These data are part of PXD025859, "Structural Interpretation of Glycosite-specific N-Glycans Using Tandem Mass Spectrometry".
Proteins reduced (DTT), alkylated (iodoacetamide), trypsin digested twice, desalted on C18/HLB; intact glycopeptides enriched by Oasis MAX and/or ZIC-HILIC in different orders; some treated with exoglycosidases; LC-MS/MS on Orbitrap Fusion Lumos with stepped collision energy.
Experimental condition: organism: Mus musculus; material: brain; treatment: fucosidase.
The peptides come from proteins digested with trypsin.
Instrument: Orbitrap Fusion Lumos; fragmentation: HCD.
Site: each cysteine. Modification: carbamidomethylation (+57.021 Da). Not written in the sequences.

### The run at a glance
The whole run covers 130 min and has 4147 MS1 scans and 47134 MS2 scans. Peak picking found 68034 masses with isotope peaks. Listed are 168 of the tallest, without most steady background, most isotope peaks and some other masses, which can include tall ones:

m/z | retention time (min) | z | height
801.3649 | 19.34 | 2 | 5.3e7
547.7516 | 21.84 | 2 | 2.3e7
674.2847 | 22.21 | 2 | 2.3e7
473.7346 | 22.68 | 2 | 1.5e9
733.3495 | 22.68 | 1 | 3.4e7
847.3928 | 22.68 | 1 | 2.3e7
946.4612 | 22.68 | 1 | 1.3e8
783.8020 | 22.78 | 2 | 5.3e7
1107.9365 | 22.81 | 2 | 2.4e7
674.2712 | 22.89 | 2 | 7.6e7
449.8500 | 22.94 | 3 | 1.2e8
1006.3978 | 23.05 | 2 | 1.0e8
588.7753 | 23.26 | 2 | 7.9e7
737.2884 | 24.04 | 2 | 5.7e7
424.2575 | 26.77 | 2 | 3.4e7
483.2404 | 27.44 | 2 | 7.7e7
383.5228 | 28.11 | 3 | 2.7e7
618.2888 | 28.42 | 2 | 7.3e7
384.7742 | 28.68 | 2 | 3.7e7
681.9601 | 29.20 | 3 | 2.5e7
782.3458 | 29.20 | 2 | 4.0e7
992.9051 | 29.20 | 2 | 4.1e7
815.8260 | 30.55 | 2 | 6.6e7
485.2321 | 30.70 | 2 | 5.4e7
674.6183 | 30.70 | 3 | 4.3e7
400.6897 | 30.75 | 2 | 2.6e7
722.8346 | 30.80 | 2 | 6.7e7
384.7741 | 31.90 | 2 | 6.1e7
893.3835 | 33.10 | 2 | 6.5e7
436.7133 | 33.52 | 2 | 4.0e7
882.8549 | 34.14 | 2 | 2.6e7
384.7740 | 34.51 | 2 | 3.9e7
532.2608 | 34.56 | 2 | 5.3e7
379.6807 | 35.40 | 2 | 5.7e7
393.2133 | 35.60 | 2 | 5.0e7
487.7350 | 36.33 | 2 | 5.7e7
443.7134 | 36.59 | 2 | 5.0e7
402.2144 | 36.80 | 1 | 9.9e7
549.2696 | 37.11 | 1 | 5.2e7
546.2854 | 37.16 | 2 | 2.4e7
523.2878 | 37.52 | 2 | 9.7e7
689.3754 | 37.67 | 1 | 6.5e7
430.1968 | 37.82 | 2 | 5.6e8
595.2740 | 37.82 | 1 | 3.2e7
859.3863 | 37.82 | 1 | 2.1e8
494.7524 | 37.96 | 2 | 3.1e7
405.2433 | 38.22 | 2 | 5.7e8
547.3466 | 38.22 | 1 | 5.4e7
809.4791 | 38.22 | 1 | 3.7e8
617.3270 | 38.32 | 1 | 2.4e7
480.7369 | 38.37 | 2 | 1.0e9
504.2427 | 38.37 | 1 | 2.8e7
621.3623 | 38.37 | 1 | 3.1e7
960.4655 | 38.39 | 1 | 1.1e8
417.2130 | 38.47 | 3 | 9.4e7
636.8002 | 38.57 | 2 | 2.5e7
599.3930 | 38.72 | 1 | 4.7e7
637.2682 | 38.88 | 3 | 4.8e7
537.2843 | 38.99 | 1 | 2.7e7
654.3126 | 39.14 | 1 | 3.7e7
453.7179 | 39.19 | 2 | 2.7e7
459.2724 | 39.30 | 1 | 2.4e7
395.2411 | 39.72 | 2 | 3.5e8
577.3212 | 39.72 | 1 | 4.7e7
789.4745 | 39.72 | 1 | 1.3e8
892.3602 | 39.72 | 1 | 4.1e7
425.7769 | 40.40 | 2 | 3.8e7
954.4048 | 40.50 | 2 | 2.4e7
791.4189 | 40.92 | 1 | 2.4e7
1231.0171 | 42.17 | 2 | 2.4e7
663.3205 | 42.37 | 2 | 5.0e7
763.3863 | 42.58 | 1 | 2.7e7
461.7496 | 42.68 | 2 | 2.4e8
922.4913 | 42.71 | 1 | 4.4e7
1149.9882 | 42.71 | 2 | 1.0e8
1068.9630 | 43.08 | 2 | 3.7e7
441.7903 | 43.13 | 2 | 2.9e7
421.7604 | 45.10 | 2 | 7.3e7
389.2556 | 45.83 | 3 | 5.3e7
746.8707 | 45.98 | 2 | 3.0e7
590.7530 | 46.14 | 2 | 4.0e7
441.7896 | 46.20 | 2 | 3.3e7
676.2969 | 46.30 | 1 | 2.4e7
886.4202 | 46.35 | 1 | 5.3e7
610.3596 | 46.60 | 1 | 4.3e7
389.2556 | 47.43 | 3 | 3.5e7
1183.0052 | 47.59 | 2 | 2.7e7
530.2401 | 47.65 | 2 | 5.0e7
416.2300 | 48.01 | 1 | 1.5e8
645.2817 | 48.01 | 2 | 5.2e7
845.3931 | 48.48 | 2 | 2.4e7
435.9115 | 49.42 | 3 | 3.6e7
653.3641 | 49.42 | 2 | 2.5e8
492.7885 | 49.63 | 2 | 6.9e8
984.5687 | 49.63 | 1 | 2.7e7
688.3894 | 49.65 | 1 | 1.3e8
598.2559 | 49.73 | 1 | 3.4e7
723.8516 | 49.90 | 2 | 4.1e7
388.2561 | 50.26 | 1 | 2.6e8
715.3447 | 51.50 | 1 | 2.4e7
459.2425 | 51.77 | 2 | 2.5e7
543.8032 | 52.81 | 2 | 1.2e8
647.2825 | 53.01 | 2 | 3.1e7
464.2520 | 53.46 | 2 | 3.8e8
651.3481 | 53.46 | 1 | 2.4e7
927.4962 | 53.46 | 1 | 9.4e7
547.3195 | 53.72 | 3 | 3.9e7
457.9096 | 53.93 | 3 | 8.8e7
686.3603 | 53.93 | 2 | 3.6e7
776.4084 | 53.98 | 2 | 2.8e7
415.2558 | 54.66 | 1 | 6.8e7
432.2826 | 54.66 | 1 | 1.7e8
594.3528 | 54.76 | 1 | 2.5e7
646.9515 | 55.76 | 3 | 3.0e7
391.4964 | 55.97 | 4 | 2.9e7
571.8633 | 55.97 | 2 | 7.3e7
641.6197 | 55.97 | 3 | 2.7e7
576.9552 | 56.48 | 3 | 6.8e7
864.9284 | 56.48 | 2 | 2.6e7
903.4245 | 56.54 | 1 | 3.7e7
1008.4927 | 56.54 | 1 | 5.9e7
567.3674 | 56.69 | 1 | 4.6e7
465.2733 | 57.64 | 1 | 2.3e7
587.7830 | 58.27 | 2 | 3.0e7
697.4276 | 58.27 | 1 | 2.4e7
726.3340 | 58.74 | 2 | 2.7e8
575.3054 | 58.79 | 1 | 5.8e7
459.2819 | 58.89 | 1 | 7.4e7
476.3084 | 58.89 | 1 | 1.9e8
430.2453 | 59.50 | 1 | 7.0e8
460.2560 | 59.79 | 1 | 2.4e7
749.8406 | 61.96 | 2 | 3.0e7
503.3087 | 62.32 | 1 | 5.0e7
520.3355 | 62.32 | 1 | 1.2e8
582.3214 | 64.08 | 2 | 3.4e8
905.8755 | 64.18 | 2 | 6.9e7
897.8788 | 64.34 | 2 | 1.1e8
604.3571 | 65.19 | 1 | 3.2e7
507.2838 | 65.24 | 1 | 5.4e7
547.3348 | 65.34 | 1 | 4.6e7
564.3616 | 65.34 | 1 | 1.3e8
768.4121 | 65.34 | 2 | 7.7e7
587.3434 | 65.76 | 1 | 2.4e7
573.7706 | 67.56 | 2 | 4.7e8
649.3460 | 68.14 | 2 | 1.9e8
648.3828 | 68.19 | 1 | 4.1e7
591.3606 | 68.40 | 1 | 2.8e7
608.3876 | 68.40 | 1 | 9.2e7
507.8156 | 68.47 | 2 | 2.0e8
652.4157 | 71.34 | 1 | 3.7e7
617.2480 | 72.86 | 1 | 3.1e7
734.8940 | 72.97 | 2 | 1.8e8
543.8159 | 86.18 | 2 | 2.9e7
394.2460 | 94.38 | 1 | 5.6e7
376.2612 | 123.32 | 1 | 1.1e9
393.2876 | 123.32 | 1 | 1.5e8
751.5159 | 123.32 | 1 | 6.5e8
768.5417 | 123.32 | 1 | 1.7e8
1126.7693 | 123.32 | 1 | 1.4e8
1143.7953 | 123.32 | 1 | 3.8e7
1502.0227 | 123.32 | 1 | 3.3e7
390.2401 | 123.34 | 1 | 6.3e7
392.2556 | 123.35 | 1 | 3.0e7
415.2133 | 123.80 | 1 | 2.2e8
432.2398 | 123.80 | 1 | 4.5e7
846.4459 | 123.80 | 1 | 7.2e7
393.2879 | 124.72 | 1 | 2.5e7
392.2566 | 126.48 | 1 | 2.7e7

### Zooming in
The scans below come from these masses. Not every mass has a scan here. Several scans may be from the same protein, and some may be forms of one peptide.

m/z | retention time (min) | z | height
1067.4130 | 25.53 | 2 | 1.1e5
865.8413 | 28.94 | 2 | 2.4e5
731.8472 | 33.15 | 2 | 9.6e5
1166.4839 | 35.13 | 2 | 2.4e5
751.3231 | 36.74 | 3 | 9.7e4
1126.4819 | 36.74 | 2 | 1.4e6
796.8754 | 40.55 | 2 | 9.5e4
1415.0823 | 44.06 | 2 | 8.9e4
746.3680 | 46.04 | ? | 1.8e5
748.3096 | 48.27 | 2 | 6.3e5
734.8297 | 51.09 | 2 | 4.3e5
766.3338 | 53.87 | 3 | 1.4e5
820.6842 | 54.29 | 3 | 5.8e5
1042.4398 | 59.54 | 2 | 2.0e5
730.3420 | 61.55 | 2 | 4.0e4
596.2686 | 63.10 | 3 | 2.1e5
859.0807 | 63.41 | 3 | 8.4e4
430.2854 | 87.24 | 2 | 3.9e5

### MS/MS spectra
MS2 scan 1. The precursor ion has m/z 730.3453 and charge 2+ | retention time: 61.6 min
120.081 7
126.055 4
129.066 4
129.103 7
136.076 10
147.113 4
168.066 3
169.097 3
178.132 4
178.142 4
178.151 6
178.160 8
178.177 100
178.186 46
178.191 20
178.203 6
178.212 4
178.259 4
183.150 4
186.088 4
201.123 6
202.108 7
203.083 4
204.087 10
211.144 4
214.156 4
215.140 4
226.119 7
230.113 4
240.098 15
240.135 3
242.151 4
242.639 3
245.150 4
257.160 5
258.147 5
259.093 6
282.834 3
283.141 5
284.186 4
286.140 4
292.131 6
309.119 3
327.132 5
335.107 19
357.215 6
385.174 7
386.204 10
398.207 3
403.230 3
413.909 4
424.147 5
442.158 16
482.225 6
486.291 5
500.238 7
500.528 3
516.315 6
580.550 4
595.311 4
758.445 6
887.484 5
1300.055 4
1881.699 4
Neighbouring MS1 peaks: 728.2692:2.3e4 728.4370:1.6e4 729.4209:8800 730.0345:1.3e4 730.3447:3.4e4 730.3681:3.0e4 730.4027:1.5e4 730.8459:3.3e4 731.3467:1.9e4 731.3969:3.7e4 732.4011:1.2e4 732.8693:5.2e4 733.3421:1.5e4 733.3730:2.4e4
What each peak is: 147.113 is y1; 403.230 is y3; 516.315 is y4; 758.445 is y6; 887.484 is y7; 240.098 is b2; 327.132 is b3; 442.158 is b4; 129.103 is y1-18; 257.160 is y2-18; 258.147 is y2-17; 386.204 is y3-17; 309.119 is b3-18; 424.147 is b4-18
Top hit: (pyro)-QQSDMELEIQQK
Posterior probability: 99%
Runners-up: none found

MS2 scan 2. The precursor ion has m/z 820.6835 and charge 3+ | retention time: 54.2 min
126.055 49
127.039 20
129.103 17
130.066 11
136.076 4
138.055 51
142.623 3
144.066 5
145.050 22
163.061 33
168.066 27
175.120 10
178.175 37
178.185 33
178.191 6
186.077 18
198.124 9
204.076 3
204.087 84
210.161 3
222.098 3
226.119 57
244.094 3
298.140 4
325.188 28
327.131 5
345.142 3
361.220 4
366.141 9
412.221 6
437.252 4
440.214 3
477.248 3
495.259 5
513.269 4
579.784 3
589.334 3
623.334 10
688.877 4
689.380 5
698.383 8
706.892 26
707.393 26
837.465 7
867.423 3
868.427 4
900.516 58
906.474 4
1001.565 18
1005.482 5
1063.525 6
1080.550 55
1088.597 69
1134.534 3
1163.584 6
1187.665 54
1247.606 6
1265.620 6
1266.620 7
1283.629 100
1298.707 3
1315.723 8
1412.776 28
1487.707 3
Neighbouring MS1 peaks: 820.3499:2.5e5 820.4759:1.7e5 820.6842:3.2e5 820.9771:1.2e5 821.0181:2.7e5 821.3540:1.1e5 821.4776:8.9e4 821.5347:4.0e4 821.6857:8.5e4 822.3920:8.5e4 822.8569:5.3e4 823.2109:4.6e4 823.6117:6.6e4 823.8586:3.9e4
What each peak is: 175.120 is y1; 437.252 is y3; 623.334 is y4; 837.465 is y6; 244.094 is b2; 345.142 is b3; 327.131 is b3-18; 440.214 is b4-18; 138.055 is ox HexNAc fragment; 144.066 is ox HexNAc fragment; 168.066 is ox HexNAc-2H2O; 186.077 is ox HexNAc-H2O; 204.087 is ox HexNAc; 366.141 is ox HexHexNAc; 1080.550 is Y0; 1283.629 is Y1; 136.076 is immonium Y
Top hit: N(HexNAc2Hex6)ETIWYVR isolated at M+1
Posterior probability: 90%
Runners-up: none found

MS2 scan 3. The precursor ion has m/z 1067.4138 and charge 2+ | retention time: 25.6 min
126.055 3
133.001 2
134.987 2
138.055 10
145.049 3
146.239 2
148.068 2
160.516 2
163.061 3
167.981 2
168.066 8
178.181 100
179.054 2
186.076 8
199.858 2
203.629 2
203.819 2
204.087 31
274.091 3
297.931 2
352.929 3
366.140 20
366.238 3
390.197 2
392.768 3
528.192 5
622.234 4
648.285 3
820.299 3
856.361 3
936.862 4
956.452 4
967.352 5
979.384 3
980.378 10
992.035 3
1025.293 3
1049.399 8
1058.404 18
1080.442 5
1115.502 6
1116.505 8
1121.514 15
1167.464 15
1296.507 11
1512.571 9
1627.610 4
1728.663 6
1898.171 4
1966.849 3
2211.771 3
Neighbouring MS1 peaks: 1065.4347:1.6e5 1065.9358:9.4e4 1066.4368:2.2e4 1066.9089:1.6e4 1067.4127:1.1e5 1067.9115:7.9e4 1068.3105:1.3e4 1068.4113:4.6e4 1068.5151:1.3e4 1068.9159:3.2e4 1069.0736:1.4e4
What each peak is: 390.197 is y4; 648.285 is y6; 979.384 is y9; 1080.442 is y10; 1167.464 is y11; 1296.507 is y12; 1512.571 is y14; 1627.610 is y15; 1728.663 is y16; 936.862 is y18(2+); 980.378 is y19(2+); 622.234 is b7; 967.352 is b10; 820.299 is b9-18; 1058.404 is precursor-18(2+)
Top hit: SSSGSTDSEESTDSEEEDGAK
Posterior probability: 99%
Runners-up: none found

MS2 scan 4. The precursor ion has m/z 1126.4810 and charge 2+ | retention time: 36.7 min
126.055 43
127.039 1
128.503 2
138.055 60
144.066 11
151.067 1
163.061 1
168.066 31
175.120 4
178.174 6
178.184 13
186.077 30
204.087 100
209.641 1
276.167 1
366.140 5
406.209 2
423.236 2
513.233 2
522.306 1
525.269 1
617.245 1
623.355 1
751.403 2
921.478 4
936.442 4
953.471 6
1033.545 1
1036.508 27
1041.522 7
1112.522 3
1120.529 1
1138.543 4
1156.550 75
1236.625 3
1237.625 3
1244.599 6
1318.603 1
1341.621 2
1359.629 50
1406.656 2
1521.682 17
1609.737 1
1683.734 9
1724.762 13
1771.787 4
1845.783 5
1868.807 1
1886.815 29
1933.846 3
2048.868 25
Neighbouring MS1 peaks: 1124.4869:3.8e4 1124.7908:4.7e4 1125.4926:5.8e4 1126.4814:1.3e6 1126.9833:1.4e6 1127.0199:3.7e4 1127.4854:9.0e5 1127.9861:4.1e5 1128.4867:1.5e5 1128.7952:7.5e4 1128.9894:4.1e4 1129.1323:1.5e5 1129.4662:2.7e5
What each peak is: 175.120 is y1; 276.167 is y2; 423.236 is y3; 522.306 is y4; 623.355 is y5; 406.209 is y3-17; 513.233 is b5-18; 138.055 is ox HexNAc fragment; 144.066 is ox HexNAc fragment; 168.066 is ox HexNAc-2H2O; 186.077 is ox HexNAc-H2O; 204.087 is ox HexNAc; 366.140 is ox HexHexNAc; 953.471 is Y0; 1156.550 is Y1; 1359.629 is Y2; 1521.682 is Y3; 1683.734 is Y4; 1845.783 is Y5
Top hit: DN(HexNAc4Hex3)TTVFTR
Posterior probability: 90%
Runners-up: none found

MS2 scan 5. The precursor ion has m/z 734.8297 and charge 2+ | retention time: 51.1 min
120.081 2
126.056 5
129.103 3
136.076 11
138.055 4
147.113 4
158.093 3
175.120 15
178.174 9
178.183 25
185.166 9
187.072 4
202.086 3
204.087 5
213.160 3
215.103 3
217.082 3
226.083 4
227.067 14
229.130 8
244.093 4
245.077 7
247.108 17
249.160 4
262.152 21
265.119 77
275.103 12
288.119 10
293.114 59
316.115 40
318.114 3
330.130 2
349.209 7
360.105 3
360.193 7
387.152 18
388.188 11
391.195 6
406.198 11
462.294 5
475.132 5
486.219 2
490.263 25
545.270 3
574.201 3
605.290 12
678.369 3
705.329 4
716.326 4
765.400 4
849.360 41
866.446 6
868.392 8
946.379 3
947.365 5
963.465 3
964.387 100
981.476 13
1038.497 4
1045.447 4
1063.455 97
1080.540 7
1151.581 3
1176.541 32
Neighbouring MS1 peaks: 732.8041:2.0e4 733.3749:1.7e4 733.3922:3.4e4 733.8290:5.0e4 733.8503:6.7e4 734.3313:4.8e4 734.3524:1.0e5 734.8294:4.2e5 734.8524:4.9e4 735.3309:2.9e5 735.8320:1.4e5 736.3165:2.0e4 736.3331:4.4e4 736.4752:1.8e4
What each peak is: 175.120 is y1; 262.152 is y2; 391.195 is y3; 490.263 is y4; 605.290 is y5; 849.360 is y7; 964.387 is y8; 1063.455 is y9; 1176.541 is y10; 293.114 is b2; 406.198 is b3; 158.093 is y1-17; 716.326 is y6-18; 946.379 is y8-18; 947.365 is y8-17; 1045.447 is y9-18; 275.103 is b2-18; 388.188 is b3-18; 265.119 is a2; 185.166 is IV-28 internal; 213.160 is IV internal; 215.103 is VD internal; 217.082 is ES internal; 227.067 is DE-18 internal; 245.077 is DE internal; 330.130 is VDD internal; 360.105 is DDE internal; 475.132 is DDED internal; 136.076 is immonium Y
Top hit: EYIVDDEDVESR
Posterior probability: 99%
Runners-up: none found

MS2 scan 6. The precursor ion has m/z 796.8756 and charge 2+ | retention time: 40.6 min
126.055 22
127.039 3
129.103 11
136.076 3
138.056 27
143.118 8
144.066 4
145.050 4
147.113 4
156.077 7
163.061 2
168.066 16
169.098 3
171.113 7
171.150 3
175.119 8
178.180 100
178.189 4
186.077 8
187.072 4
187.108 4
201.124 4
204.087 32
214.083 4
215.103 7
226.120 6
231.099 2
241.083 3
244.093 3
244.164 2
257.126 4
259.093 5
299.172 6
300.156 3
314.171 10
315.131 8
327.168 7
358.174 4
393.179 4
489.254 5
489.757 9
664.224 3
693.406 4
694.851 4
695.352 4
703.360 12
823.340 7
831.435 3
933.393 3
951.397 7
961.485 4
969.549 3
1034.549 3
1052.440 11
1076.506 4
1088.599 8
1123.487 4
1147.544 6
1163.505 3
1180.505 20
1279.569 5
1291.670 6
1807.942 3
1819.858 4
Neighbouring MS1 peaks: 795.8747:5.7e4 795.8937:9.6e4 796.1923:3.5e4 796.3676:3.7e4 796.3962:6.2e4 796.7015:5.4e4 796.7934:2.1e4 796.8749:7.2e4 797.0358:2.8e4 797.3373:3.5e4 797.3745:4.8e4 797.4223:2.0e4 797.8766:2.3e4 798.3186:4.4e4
What each peak is: 175.119 is y1; 823.340 is y8; 951.397 is y9; 1052.440 is y10; 1123.487 is y11; 1180.505 is y12; 1279.569 is y13; 215.103 is b2; 314.171 is b3; 933.393 is y9-18; 187.108 is a2
Top hit: VDVVGATQGQ(deam)AGSCSR
Posterior probability: 90%
Runners-up: none found

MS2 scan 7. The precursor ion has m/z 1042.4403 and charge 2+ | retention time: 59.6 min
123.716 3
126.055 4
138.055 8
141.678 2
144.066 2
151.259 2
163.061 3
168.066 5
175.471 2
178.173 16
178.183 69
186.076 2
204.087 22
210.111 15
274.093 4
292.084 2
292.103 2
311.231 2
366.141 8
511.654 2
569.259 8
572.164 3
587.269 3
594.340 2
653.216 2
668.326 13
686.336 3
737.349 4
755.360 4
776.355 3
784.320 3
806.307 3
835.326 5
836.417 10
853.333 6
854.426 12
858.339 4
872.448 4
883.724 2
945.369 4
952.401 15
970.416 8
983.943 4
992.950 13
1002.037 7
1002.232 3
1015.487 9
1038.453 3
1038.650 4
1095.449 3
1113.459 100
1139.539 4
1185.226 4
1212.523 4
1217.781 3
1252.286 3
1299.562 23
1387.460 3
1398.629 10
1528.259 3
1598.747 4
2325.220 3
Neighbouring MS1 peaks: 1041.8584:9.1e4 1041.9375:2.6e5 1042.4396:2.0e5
What each peak is: 858.339 is y8; 945.369 is y9; 1113.459 is y11; 1212.523 is y12; 1299.562 is y13; 1398.629 is y14; 1598.747 is y16; 572.164 is b5; 784.320 is b7; 970.416 is b9; 1015.487 is y11-98; 1095.449 is y11-18; 587.269 is b6-98; 686.336 is b7-98; 853.333 is b8-18; 952.401 is b9-18; 992.950 is precursor-98(2+)
Top hit: T(ph)SSESIVSVPASSTSGS(ph)PSR isolated at M+1
Posterior probability: 20%
Runners-up: TS(ph)SESIVSVPASSTSGS(ph)PSR isolated at M+1 [15%]; T(ph)SSESIVSVPASSTSGSPS(ph)R isolated at M+1 [10%]; TS(ph)SESIVSVPASSTSGSPS(ph)R isolated at M+1 [10%]

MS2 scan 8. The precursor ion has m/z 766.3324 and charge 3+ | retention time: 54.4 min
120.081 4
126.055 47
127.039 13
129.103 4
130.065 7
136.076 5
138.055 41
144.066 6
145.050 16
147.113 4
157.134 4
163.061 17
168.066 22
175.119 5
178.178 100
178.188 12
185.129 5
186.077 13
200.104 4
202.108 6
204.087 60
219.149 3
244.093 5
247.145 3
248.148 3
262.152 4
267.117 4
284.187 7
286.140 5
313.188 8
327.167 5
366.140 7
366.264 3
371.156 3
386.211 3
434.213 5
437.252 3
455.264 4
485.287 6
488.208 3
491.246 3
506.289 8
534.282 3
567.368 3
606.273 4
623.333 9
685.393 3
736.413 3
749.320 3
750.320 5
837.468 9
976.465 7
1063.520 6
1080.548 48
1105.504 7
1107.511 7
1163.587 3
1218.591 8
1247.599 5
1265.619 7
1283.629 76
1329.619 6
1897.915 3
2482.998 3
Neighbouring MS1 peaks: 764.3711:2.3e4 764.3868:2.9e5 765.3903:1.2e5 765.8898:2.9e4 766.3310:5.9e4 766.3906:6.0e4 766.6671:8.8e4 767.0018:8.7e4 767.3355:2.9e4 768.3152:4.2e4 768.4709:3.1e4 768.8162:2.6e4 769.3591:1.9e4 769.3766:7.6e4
What each peak is: 175.119 is y1; 437.252 is y3; 623.333 is y4; 736.413 is y5; 837.468 is y6; 244.093 is b2; 138.055 is ox HexNAc fragment; 144.066 is ox HexNAc fragment; 168.066 is ox HexNAc-2H2O; 186.077 is ox HexNAc-H2O; 204.087 is ox HexNAc; 366.140 is ox HexHexNAc; 1080.548 is Y0; 1283.629 is Y1; 136.076 is immonium Y
Top hit: N(HexNAc2Hex5)ETIWYVR
Posterior probability: 90%
Runners-up: none found

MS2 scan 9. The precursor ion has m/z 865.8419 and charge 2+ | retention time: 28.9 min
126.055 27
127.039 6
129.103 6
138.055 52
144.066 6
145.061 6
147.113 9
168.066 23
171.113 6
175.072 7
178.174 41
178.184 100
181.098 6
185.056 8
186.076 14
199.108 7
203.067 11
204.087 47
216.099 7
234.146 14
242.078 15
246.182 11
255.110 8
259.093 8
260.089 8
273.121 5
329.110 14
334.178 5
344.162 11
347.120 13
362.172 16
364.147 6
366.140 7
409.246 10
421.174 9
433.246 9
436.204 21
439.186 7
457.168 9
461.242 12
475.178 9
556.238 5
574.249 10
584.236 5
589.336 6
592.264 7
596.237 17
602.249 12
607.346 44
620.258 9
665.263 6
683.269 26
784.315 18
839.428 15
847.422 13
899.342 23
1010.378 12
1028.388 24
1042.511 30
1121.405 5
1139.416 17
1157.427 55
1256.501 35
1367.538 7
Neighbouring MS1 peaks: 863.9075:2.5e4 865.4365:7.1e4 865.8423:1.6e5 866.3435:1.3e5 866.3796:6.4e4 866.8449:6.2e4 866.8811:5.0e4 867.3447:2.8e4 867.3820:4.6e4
What each peak is: 147.113 is y1; 234.146 is y2; 436.204 is y4; 596.237 is y5; 683.269 is y6; 784.315 is y7; 899.342 is y8; 1028.388 is y9; 1157.427 is y10; 1256.501 is y11; 203.067 is b2; 260.089 is b3; 347.120 is b4; 475.178 is b5; 574.249 is b6; 129.103 is y1-18; 665.263 is y6-18; 1010.378 is y9-18; 1139.416 is y10-18; 1367.538 is y12-17; 185.056 is b2-18; 242.078 is b3-18; 329.110 is b4-18; 457.168 is b5-18; 556.238 is b6-18; 175.072 is a2; 255.110 is GSQ-18 internal; 273.121 is GSQ internal
Top hit: DSGSQVEEDTSCSDSK
Posterior probability: 99%
Runners-up: none found

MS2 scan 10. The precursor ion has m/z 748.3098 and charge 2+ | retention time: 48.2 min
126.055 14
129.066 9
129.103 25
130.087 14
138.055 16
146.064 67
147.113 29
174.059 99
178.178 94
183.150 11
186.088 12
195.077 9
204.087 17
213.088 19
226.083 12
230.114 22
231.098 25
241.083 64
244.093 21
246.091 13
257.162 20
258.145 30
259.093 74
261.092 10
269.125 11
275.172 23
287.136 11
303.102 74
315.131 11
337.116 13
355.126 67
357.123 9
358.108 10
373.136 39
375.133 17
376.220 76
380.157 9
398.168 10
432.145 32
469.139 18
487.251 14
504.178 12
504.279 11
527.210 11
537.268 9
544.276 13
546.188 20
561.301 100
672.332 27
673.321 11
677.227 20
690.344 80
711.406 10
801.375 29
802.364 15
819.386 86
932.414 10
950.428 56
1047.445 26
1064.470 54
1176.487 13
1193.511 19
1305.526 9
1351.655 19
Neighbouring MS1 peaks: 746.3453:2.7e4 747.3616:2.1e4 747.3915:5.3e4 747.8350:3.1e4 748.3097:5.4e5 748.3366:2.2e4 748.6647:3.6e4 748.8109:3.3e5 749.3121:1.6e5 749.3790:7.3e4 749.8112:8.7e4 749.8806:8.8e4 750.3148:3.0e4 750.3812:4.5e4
What each peak is: 147.113 is y1; 275.172 is y2; 376.220 is y3; 504.279 is y4; 561.301 is y5; 690.344 is y6; 819.386 is y7; 950.428 is y8; 1064.470 is y9; 1193.511 is y10; 174.059 is b1; 303.102 is b2; 432.145 is b3; 546.188 is b4; 677.227 is b5; 129.103 is y1-18; 130.087 is y1-17; 257.162 is y2-18; 258.145 is y2-17; 487.251 is y4-17; 544.276 is y5-17; 672.332 is y6-18; 673.321 is y6-17; 801.375 is y7-18; 802.364 is y7-17; 932.414 is y8-18; 1047.445 is y9-17; 1176.487 is y10-17; 1305.526 is y11-17; 146.064 is a1; 186.088 is GQ internal; 226.083 is EN-18 internal; 230.114 is QT internal; 231.098 is EE-28 internal; 241.083 is EE-18 internal; 244.093 is EN internal; 246.091 is NM internal; 259.093 is EE internal; 261.092 is ME internal; 269.125 is GQT-18 internal; 287.136 is GQT internal; 315.131 is EGQ internal; 355.126 is EEN-18 internal; 357.123 is ENM-18 internal; 373.136 is EEN internal; 375.133 is ENM internal; 504.178 is EENM internal
Top hit: (ac)-MEENMEEGQTQK
Posterior probability: 99%
Runners-up: none found

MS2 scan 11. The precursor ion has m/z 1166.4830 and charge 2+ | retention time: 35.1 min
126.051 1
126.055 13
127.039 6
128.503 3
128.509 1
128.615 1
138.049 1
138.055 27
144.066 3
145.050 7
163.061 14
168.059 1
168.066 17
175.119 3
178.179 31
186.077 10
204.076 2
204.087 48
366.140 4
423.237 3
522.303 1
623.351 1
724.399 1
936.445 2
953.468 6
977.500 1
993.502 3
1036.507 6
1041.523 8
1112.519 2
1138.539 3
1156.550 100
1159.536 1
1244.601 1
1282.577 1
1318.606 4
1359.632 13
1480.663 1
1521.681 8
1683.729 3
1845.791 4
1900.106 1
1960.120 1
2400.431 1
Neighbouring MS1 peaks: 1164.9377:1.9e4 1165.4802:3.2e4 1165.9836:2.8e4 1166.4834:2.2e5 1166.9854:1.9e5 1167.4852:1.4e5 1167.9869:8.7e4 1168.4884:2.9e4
What each peak is: 175.119 is y1; 423.237 is y3; 522.303 is y4; 623.351 is y5; 724.399 is y6; 138.055 is ox HexNAc fragment; 144.066 is ox HexNAc fragment; 168.066 is ox HexNAc-2H2O; 186.077 is ox HexNAc-H2O; 204.087 is ox HexNAc; 366.140 is ox HexHexNAc; 953.468 is Y0; 1156.550 is Y1; 1359.632 is Y2; 1521.681 is Y3; 1683.729 is Y4; 1845.791 is Y5
Top hit: DN(HexNAc2Hex6)TTVFTR
Posterior probability: 90%
Runners-up: none found

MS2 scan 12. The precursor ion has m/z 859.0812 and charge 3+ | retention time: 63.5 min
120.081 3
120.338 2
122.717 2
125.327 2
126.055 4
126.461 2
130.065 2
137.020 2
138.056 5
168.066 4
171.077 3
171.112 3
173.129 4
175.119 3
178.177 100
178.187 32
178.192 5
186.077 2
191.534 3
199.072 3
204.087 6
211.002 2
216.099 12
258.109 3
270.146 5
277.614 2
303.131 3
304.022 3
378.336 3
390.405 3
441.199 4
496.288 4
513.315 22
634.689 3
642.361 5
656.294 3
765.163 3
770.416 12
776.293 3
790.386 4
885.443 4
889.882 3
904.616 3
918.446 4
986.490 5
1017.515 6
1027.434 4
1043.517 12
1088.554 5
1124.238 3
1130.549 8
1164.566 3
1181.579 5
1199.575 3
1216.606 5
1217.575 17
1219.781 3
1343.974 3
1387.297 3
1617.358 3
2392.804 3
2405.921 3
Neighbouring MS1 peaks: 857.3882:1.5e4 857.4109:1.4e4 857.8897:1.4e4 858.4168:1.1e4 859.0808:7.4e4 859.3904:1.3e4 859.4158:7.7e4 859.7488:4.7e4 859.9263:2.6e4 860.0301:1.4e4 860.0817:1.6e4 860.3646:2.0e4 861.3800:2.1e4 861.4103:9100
What each peak is: 175.119 is y1; 513.315 is y4; 642.361 is y5; 770.416 is y6; 885.443 is y7; 986.490 is y8; 1043.517 is y9; 1130.549 is y10; 1217.575 is y11; 216.099 is b2; 303.131 is b3; 496.288 is y4-17; 1199.575 is y11-18; 199.072 is b2-17; 1027.434 is b10-18; 441.199 is PDLD internal; 656.294 is PDLDSQ internal
Top hit: TNSPDLDSQSLSLSSGTDQEPLQR
Posterior probability: 90%
Runners-up: none found

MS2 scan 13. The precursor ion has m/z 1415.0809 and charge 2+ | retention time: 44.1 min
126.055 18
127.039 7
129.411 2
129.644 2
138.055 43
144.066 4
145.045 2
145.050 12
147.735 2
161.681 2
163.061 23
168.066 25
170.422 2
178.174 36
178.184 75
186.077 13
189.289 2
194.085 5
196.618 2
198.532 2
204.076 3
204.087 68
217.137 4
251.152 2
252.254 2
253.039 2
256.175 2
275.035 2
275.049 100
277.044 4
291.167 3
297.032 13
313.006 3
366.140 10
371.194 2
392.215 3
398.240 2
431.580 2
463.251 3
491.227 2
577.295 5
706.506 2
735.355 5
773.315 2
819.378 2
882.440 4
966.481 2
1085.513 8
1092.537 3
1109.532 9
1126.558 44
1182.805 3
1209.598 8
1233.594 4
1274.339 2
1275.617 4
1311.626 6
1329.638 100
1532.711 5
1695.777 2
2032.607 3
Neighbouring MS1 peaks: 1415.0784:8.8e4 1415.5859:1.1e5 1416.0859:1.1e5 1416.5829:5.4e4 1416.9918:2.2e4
What each peak is: 291.167 is y3; 392.215 is y4; 463.251 is y5; 577.295 is y6; 882.440 is y9; 735.355 is b7; 819.378 is b8-17; 217.137 is a2; 138.055 is ox HexNAc fragment; 144.066 is ox HexNAc fragment; 168.066 is ox HexNAc-2H2O; 186.077 is ox HexNAc-H2O; 204.087 is ox HexNAc; 366.140 is ox HexHexNAc; 1126.558 is Y0; 1329.638 is Y1; 1532.711 is Y2
Top hit: MLSAFN(HexNAc2Hex8)ATSGK
Posterior probability: 90%
Runners-up: none found

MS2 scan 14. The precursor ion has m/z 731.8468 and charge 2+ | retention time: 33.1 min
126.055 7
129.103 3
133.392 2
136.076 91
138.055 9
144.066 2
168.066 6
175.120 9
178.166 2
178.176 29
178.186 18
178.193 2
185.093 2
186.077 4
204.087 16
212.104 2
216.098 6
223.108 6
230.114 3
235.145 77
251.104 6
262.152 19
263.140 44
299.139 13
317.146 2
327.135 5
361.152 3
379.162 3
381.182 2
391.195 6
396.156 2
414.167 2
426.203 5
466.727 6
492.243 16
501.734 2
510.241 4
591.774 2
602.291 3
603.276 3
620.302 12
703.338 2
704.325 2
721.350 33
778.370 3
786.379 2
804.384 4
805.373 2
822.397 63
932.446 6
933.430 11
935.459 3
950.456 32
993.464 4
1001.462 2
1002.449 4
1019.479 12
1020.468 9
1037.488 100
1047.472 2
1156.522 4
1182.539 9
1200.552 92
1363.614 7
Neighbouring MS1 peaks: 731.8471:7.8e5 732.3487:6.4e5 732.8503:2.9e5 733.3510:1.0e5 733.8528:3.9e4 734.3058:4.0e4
What each peak is: 175.120 is y1; 262.152 is y2; 391.195 is y3; 492.243 is y4; 620.302 is y5; 721.350 is y6; 822.397 is y7; 950.456 is y8; 1037.488 is y9; 1200.552 is y10; 1363.614 is y11; 263.140 is b2; 426.203 is b3; 602.291 is y5-18; 603.276 is y5-17; 703.338 is y6-18; 704.325 is y6-17; 804.384 is y7-18; 805.373 is y7-17; 932.446 is y8-18; 933.430 is y8-17; 466.727 is y8-18(2+); 1019.479 is y9-18; 1020.468 is y9-17; 510.241 is y9-18(2+); 1182.539 is y10-18; 591.774 is y10-18(2+); 235.145 is a2; 212.104 is QT-18 internal; 216.098 is SQ internal; 223.108 is YS-28 internal; 230.114 is QT internal; 251.104 is YS internal; 299.139 is YY-28 internal; 317.146 is SQT internal; 327.135 is YY internal; 361.152 is YSQ-18 internal; 379.162 is YSQ internal; 396.156 is YYS-18 internal; 414.167 is YYS internal; 136.076 is immonium Y
Top hit: VYYSQTTQTESR
Posterior probability: 99%
Runners-up: none found

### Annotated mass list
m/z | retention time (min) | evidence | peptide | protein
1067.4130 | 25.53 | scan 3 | SSSGSTDSEESTDSEEEDGAK | Ppp6r3
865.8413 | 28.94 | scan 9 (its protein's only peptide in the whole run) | DSGSQVEEDTSCSDSK | Pde4d (rests on one peptide)
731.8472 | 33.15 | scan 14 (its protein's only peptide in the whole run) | VYYSQTTQTESR | Kcnj10 (rests on one peptide)
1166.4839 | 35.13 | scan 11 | DN(HexNAc2Hex6)TTVFTR | Gabra1
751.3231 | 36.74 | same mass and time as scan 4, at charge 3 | DN(HexNAc4Hex3)TTVFTR | Gabra1
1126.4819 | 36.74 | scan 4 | DN(HexNAc4Hex3)TTVFTR | Gabra1
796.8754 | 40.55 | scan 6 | VDVVGATQGQ(deam)AGSCSR | Eif4b
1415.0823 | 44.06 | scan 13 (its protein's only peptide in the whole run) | MLSAFN(HexNAc2Hex8)ATSGK | Fam234b (rests on one peptide)
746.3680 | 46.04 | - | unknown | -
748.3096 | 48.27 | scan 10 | (ac)-MEENMEEGQTQK | Gpm6a
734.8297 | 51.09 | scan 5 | EYIVDDEDVESR | Rims2
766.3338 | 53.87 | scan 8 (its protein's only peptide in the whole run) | N(HexNAc2Hex5)ETIWYVR | Atp6v0e2 (rests on one peptide)
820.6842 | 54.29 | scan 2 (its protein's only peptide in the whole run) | N(HexNAc2Hex6)ETIWYVR isolated at M+1 | Atp6v0e2 (rests on one peptide)
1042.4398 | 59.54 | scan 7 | T(ph)SSESIVSVPASSTSGS(ph)PSR isolated at M+1 (only a guess) | Ablim2, if the peptide is right
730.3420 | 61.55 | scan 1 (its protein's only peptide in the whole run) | (pyro)-QQSDMELEIQQK | Iars2 (rests on one peptide)
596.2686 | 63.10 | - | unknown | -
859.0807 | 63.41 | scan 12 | TNSPDLDSQSLSLSSGTDQEPLQR | Ablim2
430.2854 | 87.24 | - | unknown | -